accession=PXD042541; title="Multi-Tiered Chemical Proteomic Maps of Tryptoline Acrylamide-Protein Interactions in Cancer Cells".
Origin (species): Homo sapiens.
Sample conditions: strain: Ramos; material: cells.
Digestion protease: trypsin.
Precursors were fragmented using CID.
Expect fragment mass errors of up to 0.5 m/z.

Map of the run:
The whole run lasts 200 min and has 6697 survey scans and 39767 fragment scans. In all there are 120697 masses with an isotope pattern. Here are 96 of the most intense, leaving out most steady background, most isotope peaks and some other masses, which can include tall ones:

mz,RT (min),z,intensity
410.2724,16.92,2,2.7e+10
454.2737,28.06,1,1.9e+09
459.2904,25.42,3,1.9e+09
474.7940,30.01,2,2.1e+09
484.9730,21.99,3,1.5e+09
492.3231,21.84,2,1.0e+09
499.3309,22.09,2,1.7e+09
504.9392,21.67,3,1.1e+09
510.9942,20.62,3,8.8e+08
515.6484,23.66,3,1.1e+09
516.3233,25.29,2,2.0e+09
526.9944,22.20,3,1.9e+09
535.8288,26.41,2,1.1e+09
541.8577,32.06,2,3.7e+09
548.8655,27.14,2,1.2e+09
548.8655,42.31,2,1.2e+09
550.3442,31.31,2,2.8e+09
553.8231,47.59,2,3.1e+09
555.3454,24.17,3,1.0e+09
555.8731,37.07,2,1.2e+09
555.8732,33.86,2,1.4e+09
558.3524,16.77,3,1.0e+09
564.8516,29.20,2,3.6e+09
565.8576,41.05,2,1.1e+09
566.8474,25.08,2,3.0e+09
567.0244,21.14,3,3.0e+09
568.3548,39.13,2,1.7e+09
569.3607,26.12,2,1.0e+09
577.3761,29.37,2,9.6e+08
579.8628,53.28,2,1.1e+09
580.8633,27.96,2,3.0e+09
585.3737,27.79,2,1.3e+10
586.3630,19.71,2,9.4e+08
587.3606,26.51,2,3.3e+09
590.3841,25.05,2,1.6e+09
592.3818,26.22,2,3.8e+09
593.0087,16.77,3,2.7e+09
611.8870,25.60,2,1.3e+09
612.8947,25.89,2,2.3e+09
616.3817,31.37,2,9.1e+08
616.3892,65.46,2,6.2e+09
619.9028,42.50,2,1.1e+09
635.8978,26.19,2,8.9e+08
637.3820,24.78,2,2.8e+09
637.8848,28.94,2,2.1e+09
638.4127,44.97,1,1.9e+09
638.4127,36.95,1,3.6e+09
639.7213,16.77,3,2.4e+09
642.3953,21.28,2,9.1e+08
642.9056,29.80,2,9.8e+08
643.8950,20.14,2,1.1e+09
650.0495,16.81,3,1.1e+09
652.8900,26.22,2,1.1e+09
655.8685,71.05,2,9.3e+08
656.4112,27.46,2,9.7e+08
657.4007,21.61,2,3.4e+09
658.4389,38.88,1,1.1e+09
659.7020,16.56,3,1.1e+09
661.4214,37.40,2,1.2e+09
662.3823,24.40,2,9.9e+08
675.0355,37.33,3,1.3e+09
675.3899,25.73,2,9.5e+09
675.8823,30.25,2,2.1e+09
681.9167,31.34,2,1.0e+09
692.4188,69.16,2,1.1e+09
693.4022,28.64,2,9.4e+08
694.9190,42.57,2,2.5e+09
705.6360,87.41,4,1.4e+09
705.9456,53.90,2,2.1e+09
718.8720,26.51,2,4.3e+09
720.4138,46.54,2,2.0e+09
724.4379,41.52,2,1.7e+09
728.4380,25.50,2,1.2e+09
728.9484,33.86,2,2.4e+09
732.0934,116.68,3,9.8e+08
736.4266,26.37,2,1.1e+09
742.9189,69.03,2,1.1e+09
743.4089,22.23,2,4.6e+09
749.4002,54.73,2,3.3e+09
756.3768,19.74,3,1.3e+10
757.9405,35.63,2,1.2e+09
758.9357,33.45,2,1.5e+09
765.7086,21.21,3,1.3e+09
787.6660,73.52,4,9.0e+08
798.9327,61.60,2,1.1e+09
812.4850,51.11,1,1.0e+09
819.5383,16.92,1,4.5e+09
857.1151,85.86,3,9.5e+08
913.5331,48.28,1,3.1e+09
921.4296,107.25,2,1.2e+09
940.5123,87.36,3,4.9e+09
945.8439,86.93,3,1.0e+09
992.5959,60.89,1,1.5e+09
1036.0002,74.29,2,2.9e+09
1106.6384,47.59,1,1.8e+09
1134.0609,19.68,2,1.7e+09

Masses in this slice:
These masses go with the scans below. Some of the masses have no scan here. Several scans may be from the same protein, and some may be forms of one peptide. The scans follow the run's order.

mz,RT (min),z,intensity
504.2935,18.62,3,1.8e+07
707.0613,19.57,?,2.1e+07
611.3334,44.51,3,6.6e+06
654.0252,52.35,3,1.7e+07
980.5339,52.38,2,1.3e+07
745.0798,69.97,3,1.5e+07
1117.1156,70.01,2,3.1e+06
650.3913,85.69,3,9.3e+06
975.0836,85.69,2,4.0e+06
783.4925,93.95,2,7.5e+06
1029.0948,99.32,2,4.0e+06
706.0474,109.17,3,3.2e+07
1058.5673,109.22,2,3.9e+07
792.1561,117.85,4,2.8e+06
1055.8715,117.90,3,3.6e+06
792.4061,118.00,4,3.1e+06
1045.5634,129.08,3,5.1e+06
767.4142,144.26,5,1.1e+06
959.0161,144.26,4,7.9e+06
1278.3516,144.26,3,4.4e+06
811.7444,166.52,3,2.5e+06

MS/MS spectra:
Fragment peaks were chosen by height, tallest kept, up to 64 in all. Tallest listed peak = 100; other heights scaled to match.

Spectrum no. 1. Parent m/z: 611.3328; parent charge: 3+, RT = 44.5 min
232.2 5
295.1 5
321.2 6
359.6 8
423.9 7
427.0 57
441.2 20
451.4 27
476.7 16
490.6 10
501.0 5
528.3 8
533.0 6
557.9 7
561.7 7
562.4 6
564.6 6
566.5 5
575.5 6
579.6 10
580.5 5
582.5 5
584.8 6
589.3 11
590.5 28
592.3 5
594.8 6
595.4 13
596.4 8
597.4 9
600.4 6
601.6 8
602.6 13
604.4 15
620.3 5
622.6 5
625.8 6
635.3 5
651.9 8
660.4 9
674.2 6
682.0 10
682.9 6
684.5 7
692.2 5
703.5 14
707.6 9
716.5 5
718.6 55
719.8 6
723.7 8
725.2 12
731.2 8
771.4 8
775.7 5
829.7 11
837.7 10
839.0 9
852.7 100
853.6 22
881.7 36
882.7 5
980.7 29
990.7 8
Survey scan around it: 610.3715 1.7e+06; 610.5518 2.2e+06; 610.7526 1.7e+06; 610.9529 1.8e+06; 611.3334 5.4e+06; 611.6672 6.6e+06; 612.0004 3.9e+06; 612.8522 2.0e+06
Likeliest peptide: [TMTpro]-QGVEYVPAC[Carbamidomethyl]LVHR
Probability correct: 99%
Other candidates: nothing close
Source protein: Surfeit locus protein 2 (SURF2, Q15527)
Interpreted peaks: y5 (684.5), y7 (852.7), y7²⁺ (427.0), y8²⁺ (476.7), y10²⁺ (622.6), b2 (490.6), b4 (718.6), b5 (881.7), b6 (980.7), b12²⁺ (829.7), y7 M+1 (853.6), b5 M+1 (882.7)

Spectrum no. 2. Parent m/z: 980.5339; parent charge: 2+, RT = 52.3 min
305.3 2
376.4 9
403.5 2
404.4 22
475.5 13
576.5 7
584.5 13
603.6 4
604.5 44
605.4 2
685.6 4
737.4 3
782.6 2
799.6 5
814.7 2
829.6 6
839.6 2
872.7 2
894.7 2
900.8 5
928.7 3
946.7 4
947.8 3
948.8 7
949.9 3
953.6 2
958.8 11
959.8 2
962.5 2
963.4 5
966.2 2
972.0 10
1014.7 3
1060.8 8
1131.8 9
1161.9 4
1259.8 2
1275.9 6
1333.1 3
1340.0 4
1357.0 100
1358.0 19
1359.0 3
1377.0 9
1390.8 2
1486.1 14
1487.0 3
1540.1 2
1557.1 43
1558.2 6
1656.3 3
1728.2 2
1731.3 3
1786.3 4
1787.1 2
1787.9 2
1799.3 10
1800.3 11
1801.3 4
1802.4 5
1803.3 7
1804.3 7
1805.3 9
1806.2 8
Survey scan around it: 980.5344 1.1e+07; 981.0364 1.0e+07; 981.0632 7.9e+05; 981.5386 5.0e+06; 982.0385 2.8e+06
Likeliest peptide: [TMTpro]-VAEPQANFNTPQALR
Probability correct: 99%
Other candidates: nothing close
Source protein: YY1-associated protein 1 (YY1AP1, Q9H869)
Interpreted peaks: y5 (584.5), y6 (685.6), y7 (799.6), y8 (946.7), y9 (1060.8), y10 (1131.8), y11 (1259.8), y12 (1357.0), y13 (1486.1), y14 (1557.1), b1 (404.4), b2 (475.5), b3 (604.5), b5 (829.6), b6 (900.8), b7 (1014.7), b8 (1161.9), b9 (1275.9), b10 (1377.0), b14 (1786.3), y7-NH3 (782.6), y8-H2O (928.7), y12-NH3 (1340.0), a1 (376.4), a3 (576.5), a6 (872.7), p-H2O²⁺ (972.0), b3 M+1 (605.4), y8 M+1 (947.8), y12 M+1 (1358.0), y13 M+1 (1487.0), y14 M+1 (1558.2)

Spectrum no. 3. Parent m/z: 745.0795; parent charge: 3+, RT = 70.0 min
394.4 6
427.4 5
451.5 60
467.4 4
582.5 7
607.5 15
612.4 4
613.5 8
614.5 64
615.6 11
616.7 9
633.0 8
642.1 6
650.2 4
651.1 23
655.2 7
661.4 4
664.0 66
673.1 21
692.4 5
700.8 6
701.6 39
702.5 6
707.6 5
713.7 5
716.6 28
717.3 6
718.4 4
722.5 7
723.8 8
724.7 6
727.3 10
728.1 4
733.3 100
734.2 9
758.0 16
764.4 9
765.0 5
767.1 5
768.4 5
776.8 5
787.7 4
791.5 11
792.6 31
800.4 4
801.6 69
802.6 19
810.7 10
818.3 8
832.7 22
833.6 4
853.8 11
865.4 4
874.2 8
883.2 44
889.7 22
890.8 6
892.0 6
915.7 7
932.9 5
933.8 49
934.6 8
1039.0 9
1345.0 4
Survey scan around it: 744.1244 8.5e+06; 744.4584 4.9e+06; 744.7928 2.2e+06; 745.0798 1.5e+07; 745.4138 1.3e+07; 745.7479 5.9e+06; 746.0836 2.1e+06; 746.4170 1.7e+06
Likeliest peptide: [TMTpro]-LEGEVTPNSLSTSYK[TMTpro]
Probability correct: 99%
Other candidates: nothing close
Source protein: Ankyrin repeat and KH domain-containing protein 1 (ANKHD1, Q8IWZ3)
Interpreted peaks: y1 (451.5), y2 (614.5), y3 (701.6), y5 (889.7), y9²⁺ (651.1), b4 (733.3), b5 (832.7), b6 (933.8), b10 (1345.0), b10²⁺ (673.1), b11²⁺ (716.6), b12²⁺ (767.1), b13²⁺ (810.7), b6-H2O (915.7), b9-H2O²⁺ (607.5), b10-H2O²⁺ (664.0), b11-H2O²⁺ (707.6), b12-H2O²⁺ (758.0), b13-H2O²⁺ (801.6), b14-H2O²⁺ (883.2), y2 M+1 (615.6), y3 M+1 (702.5), b4 M+1 (734.2), b5 M+1 (833.6), y5 M+1 (890.8), b6 M+1 (934.6)

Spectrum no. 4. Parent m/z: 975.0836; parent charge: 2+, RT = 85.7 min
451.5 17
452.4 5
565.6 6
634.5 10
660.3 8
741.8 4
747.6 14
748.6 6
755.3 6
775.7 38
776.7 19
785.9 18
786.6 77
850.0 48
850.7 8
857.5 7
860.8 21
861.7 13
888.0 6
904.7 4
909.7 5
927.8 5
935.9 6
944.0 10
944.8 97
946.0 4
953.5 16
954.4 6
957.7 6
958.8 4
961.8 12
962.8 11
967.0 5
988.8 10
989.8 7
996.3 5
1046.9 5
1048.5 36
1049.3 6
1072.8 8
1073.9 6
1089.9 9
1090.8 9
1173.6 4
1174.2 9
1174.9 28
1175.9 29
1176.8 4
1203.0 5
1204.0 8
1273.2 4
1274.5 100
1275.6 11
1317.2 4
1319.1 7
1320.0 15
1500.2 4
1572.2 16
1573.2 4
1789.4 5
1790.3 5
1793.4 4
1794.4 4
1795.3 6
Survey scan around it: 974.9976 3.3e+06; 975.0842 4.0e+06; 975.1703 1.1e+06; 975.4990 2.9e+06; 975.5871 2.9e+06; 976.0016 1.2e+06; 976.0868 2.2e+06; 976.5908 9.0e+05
Likeliest peptide: [TMTpro]-SLELIQGEPLNK[TMTpro]
Probability correct: 99%
Other candidates: nothing close
Source protein: Ankyrin repeat and KH domain-containing protein 1 (ANKHD1, Q8IWZ3)
Interpreted peaks: y1 (451.5), y2 (565.6), y4 (775.7), y5 (904.7), y6 (961.8), y7 (1089.9), y8 (1203.0), b3 (634.5), b4 (747.6), b5 (860.8), b6 (988.8), b8 (1174.9), y6-NH3 (944.8), y7-NH3 (1072.8), y1 M+1 (452.4), b4 M+1 (748.6), y4 M+1 (776.7), b5 M+1 (861.7), y6-NH3 M+1 (946.0), b6 M+1 (989.8), y7-NH3 M+1 (1073.9)

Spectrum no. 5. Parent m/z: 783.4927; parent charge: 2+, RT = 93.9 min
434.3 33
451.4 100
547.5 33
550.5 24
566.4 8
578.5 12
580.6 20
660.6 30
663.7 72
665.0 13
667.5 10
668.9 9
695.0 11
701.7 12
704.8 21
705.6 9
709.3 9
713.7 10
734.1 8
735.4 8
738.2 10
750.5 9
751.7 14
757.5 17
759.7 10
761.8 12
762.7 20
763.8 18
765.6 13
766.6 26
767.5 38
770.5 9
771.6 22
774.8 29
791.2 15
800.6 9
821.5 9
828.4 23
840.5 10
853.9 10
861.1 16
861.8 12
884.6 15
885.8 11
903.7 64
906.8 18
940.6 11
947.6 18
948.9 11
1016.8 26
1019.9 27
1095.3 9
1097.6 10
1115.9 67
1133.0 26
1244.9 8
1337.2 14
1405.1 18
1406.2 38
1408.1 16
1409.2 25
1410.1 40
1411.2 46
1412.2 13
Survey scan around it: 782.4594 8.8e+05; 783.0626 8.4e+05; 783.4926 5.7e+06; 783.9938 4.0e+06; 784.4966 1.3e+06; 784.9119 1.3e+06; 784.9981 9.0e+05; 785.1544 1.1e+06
Likeliest peptide: [TMTpro]-EILQDLVK[TMTpro]
Probability correct: 95%
Other candidates: nothing close
Source protein: Proteasome adapter and scaffold protein ECM29 (ECPAS, Q5VYK3)
Interpreted peaks: y1 (451.4), y2 (550.5), y3 (663.7), y5 (906.8), y6 (1019.9), y7 (1133.0), b1 (434.3), b2 (547.5), b3 (660.6), b5 (903.7), b6 (1016.8), b7 (1115.9), b4-NH3 (771.6), p-H2O²⁺ (774.8)

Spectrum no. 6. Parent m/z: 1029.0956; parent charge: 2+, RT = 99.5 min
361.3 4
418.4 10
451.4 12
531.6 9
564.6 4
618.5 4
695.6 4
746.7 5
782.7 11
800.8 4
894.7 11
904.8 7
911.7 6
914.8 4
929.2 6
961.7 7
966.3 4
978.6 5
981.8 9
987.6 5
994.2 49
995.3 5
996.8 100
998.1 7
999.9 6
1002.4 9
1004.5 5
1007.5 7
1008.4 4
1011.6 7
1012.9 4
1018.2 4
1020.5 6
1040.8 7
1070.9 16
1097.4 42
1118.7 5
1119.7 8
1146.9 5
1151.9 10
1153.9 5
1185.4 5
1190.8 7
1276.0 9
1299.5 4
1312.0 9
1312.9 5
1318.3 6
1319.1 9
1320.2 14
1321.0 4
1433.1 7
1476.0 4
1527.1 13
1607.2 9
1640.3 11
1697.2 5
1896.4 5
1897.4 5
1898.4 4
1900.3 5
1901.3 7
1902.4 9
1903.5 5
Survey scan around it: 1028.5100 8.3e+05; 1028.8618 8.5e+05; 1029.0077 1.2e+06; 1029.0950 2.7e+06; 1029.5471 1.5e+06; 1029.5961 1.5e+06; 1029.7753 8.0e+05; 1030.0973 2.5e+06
Likeliest peptide: [TMTpro]-LISQGTIEESMLK[TMTpro]
Probability correct: 99%
Other candidates: nothing close
Source protein: SWI/SNF-related matrix-associated actin-dependent regulator of chromatin subfamily A containing DEAD/H box 1 (SMARCAD1, Q9H4L7)
Interpreted peaks: y1 (451.4), y2 (564.6), y3 (695.6), y4 (782.7), y5 (911.7), y6 (1040.8), y7 (1153.9), y9 (1312.0), y11 (1527.1), y12 (1640.3), b1 (418.4), b2 (531.6), b3 (618.5), b4 (746.7), b6 (904.8), b8 (1146.9), b9 (1276.0), b12 (1607.2), y5-NH3 (894.7), b7-H2O (999.9), b11-H2O (1476.0), p-H2O²⁺ (1020.5), y9 M+1 (1312.9)

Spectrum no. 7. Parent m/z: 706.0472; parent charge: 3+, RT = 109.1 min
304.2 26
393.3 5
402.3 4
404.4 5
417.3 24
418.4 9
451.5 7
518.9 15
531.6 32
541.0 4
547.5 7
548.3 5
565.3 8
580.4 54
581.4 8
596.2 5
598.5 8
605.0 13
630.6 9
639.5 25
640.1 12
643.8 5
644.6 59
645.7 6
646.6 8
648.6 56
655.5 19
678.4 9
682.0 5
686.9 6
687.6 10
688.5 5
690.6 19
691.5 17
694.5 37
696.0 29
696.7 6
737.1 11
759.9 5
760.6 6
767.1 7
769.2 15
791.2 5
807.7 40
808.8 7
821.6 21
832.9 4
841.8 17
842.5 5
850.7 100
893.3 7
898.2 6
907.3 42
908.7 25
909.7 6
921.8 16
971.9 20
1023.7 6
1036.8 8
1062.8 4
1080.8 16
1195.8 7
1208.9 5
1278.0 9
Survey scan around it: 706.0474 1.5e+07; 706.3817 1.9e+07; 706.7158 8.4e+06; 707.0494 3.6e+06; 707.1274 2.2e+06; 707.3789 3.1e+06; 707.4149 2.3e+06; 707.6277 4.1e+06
Likeliest peptide: [TMTpro]-LILYNDGDSLQYIER
Probability correct: 99%
Other candidates: nothing close
Source protein: Serine/threonine-protein kinase PLK1 (PLK1, P53350)
Interpreted peaks: y2 (304.2), y3 (417.3), y4 (580.4), y6 (821.6), y7 (908.7), y8 (1023.7), y9 (1080.8), y9²⁺ (541.0), y10 (1195.8), y10²⁺ (598.5), y11²⁺ (655.5), y12²⁺ (737.1), b2 (531.6), b3 (644.6), b4 (807.7), b5 (921.8), b6 (1036.8), b7²⁺ (547.5), b8 (1208.9), b8²⁺ (605.0), b9²⁺ (648.6), b11²⁺ (769.2), b13²⁺ (907.3), b14²⁺ (971.9), y5-H2O (690.6), b9-H2O²⁺ (639.5), b10-H2O²⁺ (696.0), b13-H2O²⁺ (898.2), b12-H2O²⁺ or y14-NH3²⁺ (841.8), y4 M+1 (581.4), b3 M+1 (645.7), b4 M+1 (808.8), y7 M+1 (909.7)

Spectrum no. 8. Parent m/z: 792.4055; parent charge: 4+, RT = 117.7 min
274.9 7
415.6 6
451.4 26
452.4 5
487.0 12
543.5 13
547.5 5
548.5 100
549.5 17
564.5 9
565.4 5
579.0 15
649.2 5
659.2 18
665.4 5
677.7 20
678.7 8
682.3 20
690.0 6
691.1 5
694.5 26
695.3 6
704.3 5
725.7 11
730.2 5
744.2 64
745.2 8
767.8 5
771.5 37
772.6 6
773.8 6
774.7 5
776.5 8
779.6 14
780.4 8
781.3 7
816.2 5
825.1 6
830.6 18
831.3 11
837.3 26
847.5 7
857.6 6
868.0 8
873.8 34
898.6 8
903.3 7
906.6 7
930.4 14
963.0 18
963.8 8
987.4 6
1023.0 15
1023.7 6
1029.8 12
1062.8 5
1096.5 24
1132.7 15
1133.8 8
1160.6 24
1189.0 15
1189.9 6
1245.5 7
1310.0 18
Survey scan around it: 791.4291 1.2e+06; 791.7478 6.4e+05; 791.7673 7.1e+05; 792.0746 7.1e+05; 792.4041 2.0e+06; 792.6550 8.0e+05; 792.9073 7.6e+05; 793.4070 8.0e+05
Likeliest peptide: [TMTpro]-AHMN[Deamidated]VDIAC[Carbamidomethyl]AVADGENAFQGLEPK[TMTpro]
Probability correct: 60%
Other candidates: [TMTpro]-AHMNVDIAC[Carbamidomethyl]AVADGEN[Deamidated]AFQGLEPK[TMTpro] - 30%
Source protein: YY1-associated protein 1 (YY1AP1, Q9H869)
Interpreted peaks (top candidate): y1 (451.4), y2 (548.5), y2²⁺ (274.9), y3 (677.7), y5 (847.5), b11²⁺ (744.2), b15²⁺ (930.4), b17²⁺ (1023.0), b18²⁺ (1096.5), b19²⁺ (1160.6), b20²⁺ (1189.0), b22²⁺ (1310.0), y5-NH3 or a5 (830.6), y1 M+1 (452.4), y2 M+1 (549.5), y3 M+1 (678.7)

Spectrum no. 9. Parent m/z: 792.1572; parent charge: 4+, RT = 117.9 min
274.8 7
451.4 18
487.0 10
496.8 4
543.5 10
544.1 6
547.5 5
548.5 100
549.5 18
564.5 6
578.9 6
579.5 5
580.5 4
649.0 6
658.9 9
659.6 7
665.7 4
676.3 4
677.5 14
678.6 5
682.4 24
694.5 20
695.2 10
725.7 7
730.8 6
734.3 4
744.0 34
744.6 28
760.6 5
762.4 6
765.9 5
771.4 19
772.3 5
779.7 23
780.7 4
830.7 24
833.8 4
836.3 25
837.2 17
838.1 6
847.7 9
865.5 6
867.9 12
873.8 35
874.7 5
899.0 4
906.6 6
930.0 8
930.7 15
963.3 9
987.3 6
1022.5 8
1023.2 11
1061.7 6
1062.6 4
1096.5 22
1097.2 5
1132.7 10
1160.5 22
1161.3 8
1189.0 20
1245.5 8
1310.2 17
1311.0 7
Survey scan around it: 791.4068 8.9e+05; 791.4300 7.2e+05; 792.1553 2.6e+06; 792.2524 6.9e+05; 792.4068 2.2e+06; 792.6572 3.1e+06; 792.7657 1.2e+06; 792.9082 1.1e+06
Likeliest peptide: [TMTpro]-AHMNVDIAC[Carbamidomethyl]AVADGENAFQGLEPK[TMTpro]
Probability correct: 99%
Other candidates: nothing close
Source protein: YY1-associated protein 1 (YY1AP1, Q9H869)
Interpreted peaks: y1 (451.4), y2 (548.5), y2²⁺ (274.8), y3 (677.5), y5 (847.7), b6²⁺ (487.0), b7²⁺ (543.5), b8²⁺ (578.9), b9²⁺ (658.9), b10²⁺ (694.5), b11²⁺ (744.0), b12²⁺ (779.7), b14²⁺ (865.5), b15²⁺ (930.0), b16²⁺ (987.3), b17²⁺ (1022.5), b18²⁺ (1096.5), b19²⁺ (1160.5), b20²⁺ (1189.0), b21²⁺ (1245.5), y2 M+1 (549.5), y3 M+1 (678.6)

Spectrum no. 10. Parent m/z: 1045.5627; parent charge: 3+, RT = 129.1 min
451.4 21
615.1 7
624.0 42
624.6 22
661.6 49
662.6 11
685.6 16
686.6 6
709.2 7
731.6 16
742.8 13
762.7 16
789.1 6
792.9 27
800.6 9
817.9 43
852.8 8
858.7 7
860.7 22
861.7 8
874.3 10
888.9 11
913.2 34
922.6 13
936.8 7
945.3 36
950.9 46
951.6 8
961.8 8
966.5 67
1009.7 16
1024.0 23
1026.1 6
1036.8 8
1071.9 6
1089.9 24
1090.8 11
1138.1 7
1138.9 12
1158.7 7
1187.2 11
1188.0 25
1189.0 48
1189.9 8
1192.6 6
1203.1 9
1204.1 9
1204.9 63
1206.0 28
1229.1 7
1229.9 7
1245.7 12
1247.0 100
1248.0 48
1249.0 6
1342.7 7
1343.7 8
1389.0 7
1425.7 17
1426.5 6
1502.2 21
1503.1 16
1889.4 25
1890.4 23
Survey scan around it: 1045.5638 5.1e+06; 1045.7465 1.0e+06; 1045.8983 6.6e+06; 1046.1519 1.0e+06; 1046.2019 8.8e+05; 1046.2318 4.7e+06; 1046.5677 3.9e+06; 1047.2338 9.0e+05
Likeliest peptide: [TMTpro]-LEAIETQDPSLGC[Carbamidomethyl]GLPLNC[Carbamidomethyl]TPIK[TMTpro]
Probability correct: 99%
Other candidates: nothing close
Source protein: Histone chaperone ASF1B (ASF1B, Q9NVP2)
Interpreted peaks: y1 (451.4), y3 (661.6), y4 (762.7), y5 (922.6), y6 (1036.8), y8 (1247.0), y8²⁺ (624.0), y10²⁺ (709.2), y11²⁺ (789.1), y12²⁺ (817.9), y13²⁺ (874.3), y16²⁺ (1024.0), b4 (731.6), b5 (860.7), b6 (961.8), b7 (1089.9), b8 (1204.9), b10 (1389.0), b11 (1502.2), b14²⁺ (888.9), b15 (1889.4), b15²⁺ (945.3), b19²⁺ (1187.2), b7-H2O (1071.9), b11-H2O²⁺ (742.8), y3 M+1 (662.6), b5 M+1 (861.7), b7 M+1 (1090.8), b8 M+1 (1206.0), y8 M+1 (1248.0), b11 M+1 (1503.1), b15 M+1 (1890.4)

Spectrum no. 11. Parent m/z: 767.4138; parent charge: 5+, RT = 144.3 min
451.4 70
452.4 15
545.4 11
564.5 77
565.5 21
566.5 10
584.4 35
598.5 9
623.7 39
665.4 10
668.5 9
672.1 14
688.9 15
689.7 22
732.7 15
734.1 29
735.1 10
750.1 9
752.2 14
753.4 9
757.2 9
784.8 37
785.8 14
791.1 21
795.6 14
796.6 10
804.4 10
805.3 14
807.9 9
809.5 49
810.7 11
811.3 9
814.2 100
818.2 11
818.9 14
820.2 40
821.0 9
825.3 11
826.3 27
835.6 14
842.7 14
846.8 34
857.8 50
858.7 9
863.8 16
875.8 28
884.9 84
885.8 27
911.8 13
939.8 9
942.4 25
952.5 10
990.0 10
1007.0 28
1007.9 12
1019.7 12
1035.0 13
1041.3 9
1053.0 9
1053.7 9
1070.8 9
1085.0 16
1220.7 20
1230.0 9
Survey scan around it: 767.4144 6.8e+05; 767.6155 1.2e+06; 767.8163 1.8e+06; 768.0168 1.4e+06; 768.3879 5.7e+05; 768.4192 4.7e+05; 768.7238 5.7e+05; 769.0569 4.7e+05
Likeliest peptide: [TMTpro]-LK[TMTpro]LEQDMTTVDEGDEGSMPADIATLLK[TMTpro]
Probability correct: 99%
Other candidates: nothing close
Source protein: SWI/SNF-related matrix-associated actin-dependent regulator of chromatin subfamily A containing DEAD/H box 1 (SMARCAD1, Q9H4L7)
Interpreted peaks: y1 (451.4), y2 (564.5), y9²⁺ (623.7), y11²⁺ (732.7), y15²⁺ (911.8), b6²⁺ (668.5), b7²⁺ (734.1), b8²⁺ (784.8), b10²⁺ (884.9), b11²⁺ (942.4), b13²⁺ (1035.0), y1 M+1 (452.4), y2 M+1 (565.5)

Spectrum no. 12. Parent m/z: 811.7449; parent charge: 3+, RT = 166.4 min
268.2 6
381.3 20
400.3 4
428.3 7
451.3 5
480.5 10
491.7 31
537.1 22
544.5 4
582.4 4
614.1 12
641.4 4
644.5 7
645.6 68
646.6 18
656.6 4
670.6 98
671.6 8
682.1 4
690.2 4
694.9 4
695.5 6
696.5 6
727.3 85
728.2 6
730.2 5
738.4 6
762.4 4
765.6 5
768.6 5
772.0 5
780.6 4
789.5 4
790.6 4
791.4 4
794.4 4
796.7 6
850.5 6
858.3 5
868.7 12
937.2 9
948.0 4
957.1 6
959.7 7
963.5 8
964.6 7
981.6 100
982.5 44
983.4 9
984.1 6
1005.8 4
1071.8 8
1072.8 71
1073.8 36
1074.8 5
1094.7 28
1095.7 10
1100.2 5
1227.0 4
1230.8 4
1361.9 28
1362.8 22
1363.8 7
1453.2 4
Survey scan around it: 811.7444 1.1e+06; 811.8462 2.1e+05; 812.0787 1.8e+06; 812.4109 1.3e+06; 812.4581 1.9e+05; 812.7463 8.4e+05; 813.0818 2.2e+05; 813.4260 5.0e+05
Likeliest peptide: [TMTpro]-GLGLPGC[Carbamidomethyl]IPGLLPENSM[Oxidation]DC[Carbamidomethyl]I
Probability correct: 90%
Other candidates: nothing close
Source protein: Histone chaperone ASF1B (ASF1B, Q9NVP2)
Interpreted peaks: y5 (641.4), y8 (981.6), y9 (1094.7), y12 (1361.9), b4 (645.6), b7 (959.7), b7²⁺ (480.5), b8 (1072.8), b8²⁺ (537.1), b10 (1227.0), b10²⁺ (614.1), b11²⁺ (670.6), b12²⁺ (727.3), b18²⁺ (1071.8), y6-NH3 (738.4), y8-H2O (963.5), b4 M+1 (646.6), y8 M+1 (982.5), b8 M+1 (1073.8), y9 M+1 (1095.7), y12 M+1 (1362.8)

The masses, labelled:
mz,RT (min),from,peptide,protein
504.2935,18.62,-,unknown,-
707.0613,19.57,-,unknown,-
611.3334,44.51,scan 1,[TMTpro]-QGVEYVPAC[Carbamidomethyl]LVHR,SURF2
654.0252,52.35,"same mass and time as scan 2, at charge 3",[TMTpro]-VAEPQANFNTPQALR,YY1AP1
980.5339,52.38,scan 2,[TMTpro]-VAEPQANFNTPQALR,YY1AP1
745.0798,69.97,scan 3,[TMTpro]-LEGEVTPNSLSTSYK[TMTpro],ANKHD1
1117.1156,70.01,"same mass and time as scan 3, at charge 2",[TMTpro]-LEGEVTPNSLSTSYK[TMTpro],ANKHD1
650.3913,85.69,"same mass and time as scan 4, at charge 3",[TMTpro]-SLELIQGEPLNK[TMTpro],ANKHD1
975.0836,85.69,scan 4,[TMTpro]-SLELIQGEPLNK[TMTpro],ANKHD1
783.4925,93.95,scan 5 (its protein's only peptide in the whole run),[TMTpro]-EILQDLVK[TMTpro],ECPAS (rests on one peptide)
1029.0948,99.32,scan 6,[TMTpro]-LISQGTIEESMLK[TMTpro],SMARCAD1
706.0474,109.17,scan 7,[TMTpro]-LILYNDGDSLQYIER,PLK1
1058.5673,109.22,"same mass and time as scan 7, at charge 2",[TMTpro]-LILYNDGDSLQYIER,PLK1
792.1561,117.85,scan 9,[TMTpro]-AHMNVDIAC[Carbamidomethyl]AVADGENAFQGLEPK[TMTpro],YY1AP1
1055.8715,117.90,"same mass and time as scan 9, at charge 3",[TMTpro]-AHMNVDIAC[Carbamidomethyl]AVADGENAFQGLEPK[TMTpro],YY1AP1
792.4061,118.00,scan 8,[TMTpro]-AHMN[Deamidated]VDIAC[Carbamidomethyl]AVADGENAFQGLEPK[TMTpro] (uncertain),YY1AP1
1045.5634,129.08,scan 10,[TMTpro]-LEAIETQDPSLGC[Carbamidomethyl]GLPLNC[Carbamidomethyl]TPIK[TMTpro],ASF1B
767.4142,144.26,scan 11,[TMTpro]-LK[TMTpro]LEQDMTTVDEGDEGSMPADIATLLK[TMTpro],SMARCAD1
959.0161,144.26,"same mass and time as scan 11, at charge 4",[TMTpro]-LK[TMTpro]LEQDMTTVDEGDEGSMPADIATLLK[TMTpro],SMARCAD1
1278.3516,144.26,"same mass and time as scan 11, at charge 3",[TMTpro]-LK[TMTpro]LEQDMTTVDEGDEGSMPADIATLLK[TMTpro],SMARCAD1
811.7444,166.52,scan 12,[TMTpro]-GLGLPGC[Carbamidomethyl]IPGLLPENSM[Oxidation]DC[Carbamidomethyl]I,ASF1B

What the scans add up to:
- Scans 2, 8 and 9: 2 peptides of YY1-associated protein 1 (YY1AP1, Q9H869). These scans cover residues 94-108 and 681-704 of its 796 residues.
- Scans 3 and 4: 2 peptides of Ankyrin repeat and KH domain-containing protein 1 (ANKHD1, Q8IWZ3). These scans cover residues 803-814 and 1648-1662 of its 2542 residues.
- Scans 6 and 11: 2 peptides of SWI/SNF-related matrix-associated actin-dependent regulator of chromatin subfamily A containing DEAD/H box 1 (SMARCAD1, Q9H4L7). These scans cover residues 977-989 and 995-1021 of its 1026 residues.
- Scans 10 and 12: 2 peptides of Histone chaperone ASF1B (ASF1B, Q9NVP2). These scans cover residues 160-202 of its 202 residues.